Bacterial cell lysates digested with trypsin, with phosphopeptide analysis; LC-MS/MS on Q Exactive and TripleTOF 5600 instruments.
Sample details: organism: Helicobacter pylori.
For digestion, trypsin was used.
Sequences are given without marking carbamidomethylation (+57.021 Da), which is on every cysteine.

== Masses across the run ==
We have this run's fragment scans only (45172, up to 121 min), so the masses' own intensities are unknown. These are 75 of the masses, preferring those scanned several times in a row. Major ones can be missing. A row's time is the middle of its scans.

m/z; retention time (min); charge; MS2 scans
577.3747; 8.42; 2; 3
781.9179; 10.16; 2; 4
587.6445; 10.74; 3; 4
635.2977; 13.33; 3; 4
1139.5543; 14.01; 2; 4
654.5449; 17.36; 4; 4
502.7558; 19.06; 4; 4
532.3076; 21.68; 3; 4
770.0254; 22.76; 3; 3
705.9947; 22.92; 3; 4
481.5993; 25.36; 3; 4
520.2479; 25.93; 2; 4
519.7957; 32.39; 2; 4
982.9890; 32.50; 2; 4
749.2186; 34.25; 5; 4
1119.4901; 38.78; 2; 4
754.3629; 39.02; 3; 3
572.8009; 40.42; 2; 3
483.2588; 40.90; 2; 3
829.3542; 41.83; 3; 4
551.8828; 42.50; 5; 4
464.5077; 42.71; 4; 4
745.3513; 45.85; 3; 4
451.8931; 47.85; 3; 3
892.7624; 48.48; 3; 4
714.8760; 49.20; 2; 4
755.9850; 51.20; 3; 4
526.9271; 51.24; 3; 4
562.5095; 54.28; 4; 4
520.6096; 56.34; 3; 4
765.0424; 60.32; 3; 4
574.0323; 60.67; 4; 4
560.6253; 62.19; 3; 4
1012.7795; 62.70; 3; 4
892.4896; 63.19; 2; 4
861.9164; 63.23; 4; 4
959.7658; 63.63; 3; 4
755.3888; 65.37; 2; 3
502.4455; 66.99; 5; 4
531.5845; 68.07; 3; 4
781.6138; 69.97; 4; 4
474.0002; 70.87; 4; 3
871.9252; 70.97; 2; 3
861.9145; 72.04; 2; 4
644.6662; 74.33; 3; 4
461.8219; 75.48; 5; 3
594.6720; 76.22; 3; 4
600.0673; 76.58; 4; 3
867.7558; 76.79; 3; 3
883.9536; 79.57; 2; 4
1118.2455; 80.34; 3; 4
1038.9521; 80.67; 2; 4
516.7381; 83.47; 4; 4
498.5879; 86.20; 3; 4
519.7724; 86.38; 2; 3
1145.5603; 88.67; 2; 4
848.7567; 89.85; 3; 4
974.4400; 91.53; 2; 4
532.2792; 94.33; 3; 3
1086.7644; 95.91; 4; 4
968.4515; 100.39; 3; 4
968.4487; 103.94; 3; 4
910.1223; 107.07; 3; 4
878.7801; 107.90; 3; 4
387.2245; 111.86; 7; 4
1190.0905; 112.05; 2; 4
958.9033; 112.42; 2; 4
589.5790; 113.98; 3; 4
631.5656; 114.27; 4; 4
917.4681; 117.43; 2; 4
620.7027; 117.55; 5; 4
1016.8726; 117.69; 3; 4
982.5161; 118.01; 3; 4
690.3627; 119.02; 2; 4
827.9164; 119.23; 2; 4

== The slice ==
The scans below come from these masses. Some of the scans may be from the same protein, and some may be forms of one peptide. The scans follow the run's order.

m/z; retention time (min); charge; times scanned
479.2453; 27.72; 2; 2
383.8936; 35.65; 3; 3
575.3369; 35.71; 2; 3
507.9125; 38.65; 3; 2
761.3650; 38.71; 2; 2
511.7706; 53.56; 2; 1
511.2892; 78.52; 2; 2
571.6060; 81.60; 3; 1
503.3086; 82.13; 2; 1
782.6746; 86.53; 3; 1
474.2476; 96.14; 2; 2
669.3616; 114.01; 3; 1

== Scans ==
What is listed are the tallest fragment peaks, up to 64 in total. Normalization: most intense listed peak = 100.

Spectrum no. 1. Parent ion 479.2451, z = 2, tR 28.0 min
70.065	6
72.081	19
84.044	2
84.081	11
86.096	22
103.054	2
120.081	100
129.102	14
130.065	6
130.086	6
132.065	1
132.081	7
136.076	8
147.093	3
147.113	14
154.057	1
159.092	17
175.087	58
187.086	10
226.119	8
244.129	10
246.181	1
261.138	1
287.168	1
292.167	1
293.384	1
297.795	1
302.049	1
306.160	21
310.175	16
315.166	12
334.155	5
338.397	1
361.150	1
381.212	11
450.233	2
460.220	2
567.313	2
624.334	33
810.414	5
Likeliest peptide: FWGSVAYK (high)
Interpreted peaks:
* 72.081 = immonium V
* 84.081 = immonium K-NH3
* 120.081 = immonium F
* 129.102 = y1-H2O
* 130.086 = y1-NH3
* 136.076 = immonium Y
* 147.113 = y1
* 159.092 = immonium W
* 226.119 = int GSV-H2O
* 244.129 = int GSV
* 292.167 = y2-H2O
* 306.160 = a2
* 310.175 = y2
* 315.166 = int GSVA
* 334.155 = b2
* 381.212 = y3
* 567.313 = y5
* 624.334 = y6
* 810.414 = y7

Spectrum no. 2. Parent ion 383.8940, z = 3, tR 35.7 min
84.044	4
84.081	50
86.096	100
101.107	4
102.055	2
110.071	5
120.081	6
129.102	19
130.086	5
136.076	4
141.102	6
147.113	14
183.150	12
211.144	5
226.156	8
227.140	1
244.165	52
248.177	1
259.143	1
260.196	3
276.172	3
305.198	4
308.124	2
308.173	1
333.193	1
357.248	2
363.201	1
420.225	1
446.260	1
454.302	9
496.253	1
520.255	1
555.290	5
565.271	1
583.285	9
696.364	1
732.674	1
Likeliest peptide: KFSYGIPIPK (high)
Interpreted peaks:
* 84.081 = immonium K-NH3
* 86.096 = immonium L/I
* 101.107 = a1
* 120.081 = immonium F
* 129.102 = y1-H2O
* 130.086 = y1-NH3
* 136.076 = immonium Y
* 147.113 = y1
* 183.150 = int IP-CO
* 211.144 = int IP
* 226.156 = y2-H2O
* 227.140 = y2-NH3
* 244.165 = y2
* 248.177 = a2
* 259.143 = b2-NH3
* 276.172 = b2
* 308.124 = int SYG
* 357.248 = y3
* 363.201 = b3
* 454.302 = y4
* 555.290 = a5
* 565.271 = b5-H2O
* 583.285 = b5
* 696.364 = b6

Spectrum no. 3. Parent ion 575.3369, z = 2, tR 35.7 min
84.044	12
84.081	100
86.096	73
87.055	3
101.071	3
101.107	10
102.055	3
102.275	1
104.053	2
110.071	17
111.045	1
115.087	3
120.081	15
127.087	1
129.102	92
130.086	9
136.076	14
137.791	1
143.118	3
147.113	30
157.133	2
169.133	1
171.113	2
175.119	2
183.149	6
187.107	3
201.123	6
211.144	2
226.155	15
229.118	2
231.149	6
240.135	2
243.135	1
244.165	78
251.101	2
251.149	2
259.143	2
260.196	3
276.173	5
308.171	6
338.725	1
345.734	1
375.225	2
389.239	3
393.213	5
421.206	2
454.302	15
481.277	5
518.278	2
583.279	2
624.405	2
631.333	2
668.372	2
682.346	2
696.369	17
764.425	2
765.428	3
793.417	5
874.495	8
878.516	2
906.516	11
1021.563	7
Same neutral mass as scan 2, at another charge and at about the same time. Shared peaks include that scan's b2, b5, b6, y1, y2 and y4.
Likeliest peptide: KFSYGIPIPK (high)
Interpreted peaks:
* 84.081 = immonium K-NH3
* 86.096 = immonium L/I
* 101.107 = a1
* 120.081 = immonium F
* 129.102 = y1-H2O
* 130.086 = y1-NH3
* 136.076 = immonium Y
* 143.118 = int GI-CO
* 147.113 = y1
* 171.113 = int GI
* 183.149 = int IP-CO
* 211.144 = int IP
* 226.155 = y2-H2O
* 244.165 = y2
* 251.101 = int SY
* 259.143 = b2-NH3
* 276.173 = b2
* 421.206 = int SYGI
* 454.302 = y4
* 583.279 = b5
* 624.405 = y6
* 668.372 = a6
* 696.369 = b6
* 765.428 = a7
* 793.417 = b7
* 874.495 = y8
* 878.516 = a8
* 906.516 = b8
* 1021.563 = y9

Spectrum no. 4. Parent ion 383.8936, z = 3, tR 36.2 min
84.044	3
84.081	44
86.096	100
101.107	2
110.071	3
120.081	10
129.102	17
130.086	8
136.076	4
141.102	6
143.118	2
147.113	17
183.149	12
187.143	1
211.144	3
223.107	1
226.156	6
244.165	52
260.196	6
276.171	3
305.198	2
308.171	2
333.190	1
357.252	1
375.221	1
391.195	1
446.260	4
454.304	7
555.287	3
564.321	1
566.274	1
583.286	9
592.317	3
The same neutral mass as scan 3, at another charge and at about the same time. The peaks in common include scan 3's b2, b5, y1, y2 and y4.
Likeliest peptide: KFSYGIPIPK (high)
Interpreted peaks:
* 84.081 = immonium K-NH3
* 86.096 = immonium L/I
* 101.107 = a1
* 120.081 = immonium F
* 129.102 = y1-H2O
* 130.086 = y1-NH3
* 136.076 = immonium Y
* 147.113 = y1
* 183.149 = int IP-CO
* 211.144 = int IP
* 226.156 = y2-H2O
* 244.165 = y2
* 276.171 = b2
* 357.252 = y3
* 454.304 = y4
* 583.286 = b5

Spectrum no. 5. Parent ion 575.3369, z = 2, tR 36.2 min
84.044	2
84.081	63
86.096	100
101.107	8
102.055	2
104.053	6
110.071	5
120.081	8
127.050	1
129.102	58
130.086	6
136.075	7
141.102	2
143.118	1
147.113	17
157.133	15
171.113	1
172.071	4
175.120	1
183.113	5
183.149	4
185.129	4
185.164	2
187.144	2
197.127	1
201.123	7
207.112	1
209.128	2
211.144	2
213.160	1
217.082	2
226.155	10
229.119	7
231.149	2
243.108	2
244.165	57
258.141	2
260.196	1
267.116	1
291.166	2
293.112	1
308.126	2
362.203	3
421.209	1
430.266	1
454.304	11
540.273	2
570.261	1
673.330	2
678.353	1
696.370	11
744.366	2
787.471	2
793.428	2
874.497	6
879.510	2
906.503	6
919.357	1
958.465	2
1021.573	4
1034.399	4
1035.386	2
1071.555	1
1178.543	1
The same precursor as scan 3. Recurring here: that scan's b6, b7, b8, y1, y2, y4, y8 and y9.
Likeliest peptide: KFSYGIPIPK (high)
Interpreted peaks:
* 84.081 = immonium K-NH3
* 86.096 = immonium L/I
* 101.107 = a1
* 120.081 = immonium F
* 129.102 = y1-H2O
* 130.086 = y1-NH3
* 136.075 = immonium Y
* 143.118 = int GI-CO
* 147.113 = y1
* 171.113 = int GI
* 183.149 = int IP-CO
* 211.144 = int IP
* 226.155 = y2-H2O
* 244.165 = y2
* 308.126 = int SYG
* 421.209 = int SYGI
* 454.304 = y4
* 678.353 = b6-H2O
* 696.370 = b6
* 787.471 = y7
* 793.428 = b7
* 874.497 = y8
* 906.503 = b8
* 1021.573 = y9

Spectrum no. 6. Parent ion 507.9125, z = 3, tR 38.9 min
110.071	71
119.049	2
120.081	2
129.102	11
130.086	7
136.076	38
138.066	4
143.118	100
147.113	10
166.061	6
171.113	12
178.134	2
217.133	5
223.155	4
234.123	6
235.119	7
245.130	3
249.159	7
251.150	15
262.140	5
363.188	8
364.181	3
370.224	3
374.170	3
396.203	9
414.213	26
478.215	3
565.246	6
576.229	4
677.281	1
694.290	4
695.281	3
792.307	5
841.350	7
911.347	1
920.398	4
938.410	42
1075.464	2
Likeliest peptide: GLYLHPFESDTDK (high)
Interpreted peaks:
* 110.071 = immonium H
* 120.081 = immonium F
* 129.102 = y1-H2O
* 130.086 = y1-NH3
* 136.076 = immonium Y
* 143.118 = a2
* 147.113 = y1
* 171.113 = b2
* 217.133 = int PF-CO
* 223.155 = int LH-CO
* 235.119 = int HP
* 245.130 = int PF
* 251.150 = int LH
* 262.140 = y2
* 363.188 = y3
* 374.170 = int PFE
* 414.213 = int YLH
* 478.215 = y4
* 565.246 = y5
* 576.229 = int PFESD
* 677.281 = int PFESDT
* 694.290 = y6
* 841.350 = y7
* 920.398 = y8-H2O
* 938.410 = y8
* 1075.464 = y9

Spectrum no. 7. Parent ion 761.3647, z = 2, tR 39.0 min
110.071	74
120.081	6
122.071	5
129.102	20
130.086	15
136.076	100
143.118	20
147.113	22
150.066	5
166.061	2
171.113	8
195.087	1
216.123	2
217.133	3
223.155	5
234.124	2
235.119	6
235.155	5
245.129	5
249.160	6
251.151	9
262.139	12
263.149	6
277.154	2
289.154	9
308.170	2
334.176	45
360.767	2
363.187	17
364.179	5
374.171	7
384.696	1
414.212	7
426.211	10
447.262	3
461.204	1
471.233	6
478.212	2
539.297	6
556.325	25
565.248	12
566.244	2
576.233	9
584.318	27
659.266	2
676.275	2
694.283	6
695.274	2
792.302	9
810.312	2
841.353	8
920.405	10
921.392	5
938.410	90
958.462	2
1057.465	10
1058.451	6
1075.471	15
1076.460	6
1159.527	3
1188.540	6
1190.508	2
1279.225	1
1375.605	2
The same neutral mass as scan 6, at another charge and at about the same time. Recurring here: that scan's y2, y3, y4, y5, y6, y7, y8 and y9.
Likeliest peptide: GLYLHPFESDTDK (high)
Interpreted peaks:
* 110.071 = immonium H
* 120.081 = immonium F
* 129.102 = y1-H2O
* 130.086 = y1-NH3
* 136.076 = immonium Y
* 143.118 = a2
* 147.113 = y1
* 171.113 = b2
* 217.133 = int PF-CO
* 223.155 = int LH-CO
* 235.119 = int HP
* 245.129 = int PF
* 249.160 = int LY-CO
* 251.151 = int LH
* 262.139 = y2
* 277.154 = int LY
* 334.176 = b3
* 363.187 = y3
* 374.171 = int PFE
* 414.212 = int YLH
* 447.262 = b4
* 461.204 = int PFES
* 478.212 = y4
* 556.325 = a5
* 565.248 = y5
* 576.233 = int PFESD
* 584.318 = b5
* 676.275 = y6-H2O
* 694.283 = y6
* 841.353 = y7
* 920.405 = y8-H2O
* 921.392 = y8-NH3
* 938.410 = y8
* 1057.465 = y9-H2O
* 1058.451 = y9-NH3
* 1075.471 = y9
* 1159.527 = b10
* 1188.540 = y10
* 1375.605 = b12

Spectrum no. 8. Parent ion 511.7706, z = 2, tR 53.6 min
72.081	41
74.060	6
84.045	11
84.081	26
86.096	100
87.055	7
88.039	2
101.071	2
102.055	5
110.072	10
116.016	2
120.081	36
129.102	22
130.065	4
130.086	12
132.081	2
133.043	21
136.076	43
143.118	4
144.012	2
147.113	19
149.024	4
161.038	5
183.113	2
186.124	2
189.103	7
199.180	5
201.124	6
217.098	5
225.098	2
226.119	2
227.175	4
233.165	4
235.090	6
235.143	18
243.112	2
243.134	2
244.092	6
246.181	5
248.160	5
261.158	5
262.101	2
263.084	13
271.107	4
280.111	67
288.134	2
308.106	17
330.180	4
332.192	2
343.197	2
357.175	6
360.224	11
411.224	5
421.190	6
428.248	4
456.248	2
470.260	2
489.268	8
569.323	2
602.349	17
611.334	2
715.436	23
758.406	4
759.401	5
Likeliest peptide: CFLLENVK (high)
Interpreted peaks:
* 72.081 = immonium V
* 84.045 = immonium E-H2O
* 84.081 = immonium K-NH3
* 86.096 = immonium L/I
* 87.055 = immonium N
* 102.055 = immonium E
* 120.081 = immonium F
* 129.102 = y1-H2O
* 130.086 = y1-NH3
* 133.043 = a1
* 147.113 = y1
* 199.180 = int LL-CO
* 227.175 = int LL
* 233.165 = int FL-CO
* 243.134 = int LE
* 244.092 = int EN
* 246.181 = y2
* 261.158 = int FL
* 280.111 = a2
* 308.106 = b2
* 343.197 = y3-NH3
* 357.175 = int LEN
* 360.224 = y3
* 421.190 = b3
* 456.248 = int LENV
* 470.260 = int LLEN
* 489.268 = y4
* 602.349 = y5
* 715.436 = y6

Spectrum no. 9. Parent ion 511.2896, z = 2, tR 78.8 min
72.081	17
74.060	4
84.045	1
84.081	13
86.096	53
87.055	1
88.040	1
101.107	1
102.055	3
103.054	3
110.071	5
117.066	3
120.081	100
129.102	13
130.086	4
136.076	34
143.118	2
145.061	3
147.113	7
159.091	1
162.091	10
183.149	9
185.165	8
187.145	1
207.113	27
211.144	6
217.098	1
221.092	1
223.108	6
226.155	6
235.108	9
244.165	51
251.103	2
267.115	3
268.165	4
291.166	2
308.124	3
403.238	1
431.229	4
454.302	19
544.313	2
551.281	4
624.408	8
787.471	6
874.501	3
Compared with scan 4, the neutral mass is about 128.09 Da lighter. Recurring here: that scan's y1, y2 and y4.
Likeliest peptide: FSYGIPIPK (high)
Interpreted peaks:
* 84.081 = immonium K-NH3
* 86.096 = immonium L/I
* 101.107 = immonium K
* 120.081 = immonium F
* 129.102 = y1-H2O
* 130.086 = y1-NH3
* 136.076 = immonium Y
* 147.113 = y1
* 183.149 = int IP-CO
* 207.113 = a2
* 211.144 = int IP
* 217.098 = b2-H2O
* 221.092 = int YG
* 223.108 = int SY-CO
* 226.155 = y2-H2O
* 235.108 = b2
* 244.165 = y2
* 251.103 = int SY
* 268.165 = int GIP
* 308.124 = int SYG
* 431.229 = int YGIP
* 454.302 = y4
* 624.408 = y6
* 787.471 = y7
* 874.501 = y8

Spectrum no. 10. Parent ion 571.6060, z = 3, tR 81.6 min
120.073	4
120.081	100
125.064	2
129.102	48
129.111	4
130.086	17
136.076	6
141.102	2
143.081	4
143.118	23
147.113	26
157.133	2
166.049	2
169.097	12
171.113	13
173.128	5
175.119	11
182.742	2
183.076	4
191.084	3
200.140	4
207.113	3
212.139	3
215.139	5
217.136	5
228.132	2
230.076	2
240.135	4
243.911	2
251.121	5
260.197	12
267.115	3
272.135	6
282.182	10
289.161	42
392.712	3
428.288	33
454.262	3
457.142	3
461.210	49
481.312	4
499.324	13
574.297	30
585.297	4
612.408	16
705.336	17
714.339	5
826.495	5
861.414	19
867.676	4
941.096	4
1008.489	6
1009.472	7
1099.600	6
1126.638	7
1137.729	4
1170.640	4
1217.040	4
Likeliest peptide: KINNDEFFMIGDNR (high)
Interpreted peaks:
* 120.081 = immonium F
* 175.119 = y1
* 200.140 = int IN-CO
* 228.132 = int IN
* 230.076 = int ND
* 272.135 = y2-NH3
* 289.161 = y2
* 461.210 = y4
* 574.297 = y5
* 585.297 = b5
* 705.336 = y6
* 714.339 = b6
* 861.414 = b7
* 1008.489 = b8
Further peaks fit a co-eluting peptide: LGITSLGDKDVIAPAIK/3 at m/z 571.00, with y1 147.113, b2 171.113, y2 260.197, y4 428.288, y5 499.324, y6 612.408, b11 1099.600

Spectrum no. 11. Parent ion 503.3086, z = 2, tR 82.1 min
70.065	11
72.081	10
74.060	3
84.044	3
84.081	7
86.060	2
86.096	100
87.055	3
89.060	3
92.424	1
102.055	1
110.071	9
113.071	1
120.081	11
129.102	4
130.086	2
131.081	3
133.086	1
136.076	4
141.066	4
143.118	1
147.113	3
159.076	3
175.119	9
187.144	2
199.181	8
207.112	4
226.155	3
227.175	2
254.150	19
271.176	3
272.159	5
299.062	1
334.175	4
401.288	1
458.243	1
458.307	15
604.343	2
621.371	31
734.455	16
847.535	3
Likeliest peptide: GTIIYGLIR (low); or GTIIYGIIR (low)
Mass alone cannot separate the I and L versions.
Interpreted peaks for the first candidate:
* 74.060 = immonium T
* 86.096 = immonium L/I
* 131.081 = a2
* 136.076 = immonium Y
* 141.066 = b2-H2O
* 159.076 = b2
* 175.119 = y1
* 199.181 = int II-CO
* 227.175 = int II
* 254.150 = b3-H2O
* 271.176 = y2-NH3
* 272.159 = b3
* 334.175 = int IYG
* 401.288 = y3
* 458.307 = y4
* 604.343 = y5-NH3
* 621.371 = y5
* 734.455 = y6
* 847.535 = y7

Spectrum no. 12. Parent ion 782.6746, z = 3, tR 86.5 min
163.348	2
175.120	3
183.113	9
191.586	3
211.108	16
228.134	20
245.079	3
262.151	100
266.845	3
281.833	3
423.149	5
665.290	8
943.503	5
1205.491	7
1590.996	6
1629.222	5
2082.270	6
Likeliest peptide: INNDEFFMIGDNRDNSSDSR (low)
Interpreted peaks:
* 175.120 = y1
* 211.108 = b2-NH3
* 228.134 = b2
* 245.079 = int DE
* 262.151 = y2
* 665.290 = y6
* 1205.491 = y11-NH3

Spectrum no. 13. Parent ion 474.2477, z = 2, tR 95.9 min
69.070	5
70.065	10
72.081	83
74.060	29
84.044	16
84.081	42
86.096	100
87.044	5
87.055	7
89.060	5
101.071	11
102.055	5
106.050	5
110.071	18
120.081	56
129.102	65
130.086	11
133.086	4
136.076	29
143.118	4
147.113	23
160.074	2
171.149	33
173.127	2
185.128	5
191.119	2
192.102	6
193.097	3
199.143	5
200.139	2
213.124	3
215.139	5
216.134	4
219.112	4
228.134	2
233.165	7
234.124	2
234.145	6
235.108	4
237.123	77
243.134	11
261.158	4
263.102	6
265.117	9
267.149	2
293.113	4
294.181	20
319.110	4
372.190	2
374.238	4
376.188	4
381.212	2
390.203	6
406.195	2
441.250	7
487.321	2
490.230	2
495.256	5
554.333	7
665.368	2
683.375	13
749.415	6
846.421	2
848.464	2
Likeliest peptide: TYELFFK (high)
Interpreted peaks:
* 74.060 = a1
* 84.044 = immonium E-H2O
* 84.081 = immonium K-NH3
* 86.096 = immonium L/I
* 102.055 = immonium E
* 120.081 = immonium F
* 129.102 = y1-H2O
* 130.086 = y1-NH3
* 136.076 = immonium Y
* 147.113 = y1
* 215.139 = int EL-CO
* 233.165 = int LF-CO
* 237.123 = a2
* 243.134 = int EL
* 261.158 = int LF
* 265.117 = b2
* 293.113 = int YE
* 294.181 = y2
* 372.190 = int ELF-H2O
* 390.203 = int ELF
* 406.195 = int YEL
* 441.250 = y3
* 554.333 = y4
* 665.368 = y5-H2O
* 683.375 = y5

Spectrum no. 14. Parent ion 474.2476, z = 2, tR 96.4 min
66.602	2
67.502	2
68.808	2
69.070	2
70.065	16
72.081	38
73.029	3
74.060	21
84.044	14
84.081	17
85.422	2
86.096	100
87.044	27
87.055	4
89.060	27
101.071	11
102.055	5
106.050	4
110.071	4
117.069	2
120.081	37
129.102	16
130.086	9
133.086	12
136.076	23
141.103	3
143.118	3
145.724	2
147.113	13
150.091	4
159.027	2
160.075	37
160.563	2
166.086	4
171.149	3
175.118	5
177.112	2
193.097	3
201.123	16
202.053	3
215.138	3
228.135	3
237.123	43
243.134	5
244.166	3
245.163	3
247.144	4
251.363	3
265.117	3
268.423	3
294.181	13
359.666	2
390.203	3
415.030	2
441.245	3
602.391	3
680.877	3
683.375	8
The same precursor as scan 13. Recurring here: scan 13's b2, y1, y2, y3 and y5.
Likeliest peptide: TYELFFK (fairly high)
Interpreted peaks:
* 74.060 = a1
* 84.044 = immonium E-H2O
* 84.081 = immonium K-NH3
* 86.096 = immonium L/I
* 102.055 = immonium E
* 120.081 = immonium F
* 129.102 = y1-H2O
* 130.086 = y1-NH3
* 136.076 = immonium Y
* 147.113 = y1
* 215.138 = int EL-CO
* 237.123 = a2
* 243.134 = int EL
* 265.117 = b2
* 294.181 = y2
* 390.203 = int ELF
* 441.245 = y3
* 683.375 = y5

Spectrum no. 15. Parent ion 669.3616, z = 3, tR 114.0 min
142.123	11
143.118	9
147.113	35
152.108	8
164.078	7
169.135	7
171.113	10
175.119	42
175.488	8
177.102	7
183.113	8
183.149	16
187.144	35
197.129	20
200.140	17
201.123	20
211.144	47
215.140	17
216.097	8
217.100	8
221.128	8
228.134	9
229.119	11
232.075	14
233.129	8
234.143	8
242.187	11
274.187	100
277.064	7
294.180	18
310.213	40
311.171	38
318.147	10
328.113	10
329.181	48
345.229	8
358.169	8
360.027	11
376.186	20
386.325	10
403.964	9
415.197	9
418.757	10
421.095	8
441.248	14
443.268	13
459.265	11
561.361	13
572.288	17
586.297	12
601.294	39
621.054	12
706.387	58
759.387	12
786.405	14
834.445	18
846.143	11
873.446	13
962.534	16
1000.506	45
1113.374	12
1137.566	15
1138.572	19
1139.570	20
Likeliest peptide: none found

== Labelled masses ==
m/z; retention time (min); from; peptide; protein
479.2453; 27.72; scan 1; FWGSVAYK; lepB
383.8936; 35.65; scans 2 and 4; KFSYGIPIPK; lepB
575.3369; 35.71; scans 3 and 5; KFSYGIPIPK; lepB
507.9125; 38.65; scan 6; GLYLHPFESDTDK; a variant or close relative of lepB
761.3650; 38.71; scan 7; GLYLHPFESDTDK; a variant or close relative of lepB
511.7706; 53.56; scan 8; CFLLENVK; Cytosine-specific methyltransferase (A0AAW9KF21)
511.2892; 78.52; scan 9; FSYGIPIPK; lepB
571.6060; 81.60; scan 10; KINNDEFFMIGDNR; lepB
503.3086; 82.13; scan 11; GTIIYGLIR (I or L uncertain); Cytosine-specific methyltransferase (A0AAW9KF21)
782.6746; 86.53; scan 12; INNDEFFMIGDNRDNSSDSR (uncertain); lepB, if the peptide is right
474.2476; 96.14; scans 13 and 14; TYELFFK; Cytosine-specific methyltransferase (A0AAW9KF21)
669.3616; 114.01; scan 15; no label; -

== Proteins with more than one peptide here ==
- Scans 1, 2, 3, 4, 5, 6, 7, 9 and 10: 5 peptides of Signal peptidase I (lepB, A0A7K1P0H8) or of its close relatives. Scan 12 may belong here too.
- Scans 8, 11, 13 and 14: 3 peptides of Cytosine-specific methyltransferase (RGC63_06170, A0AAW9KF21). These scans cover residues 40-46, 91-99 and 108-115 of its 318 residues.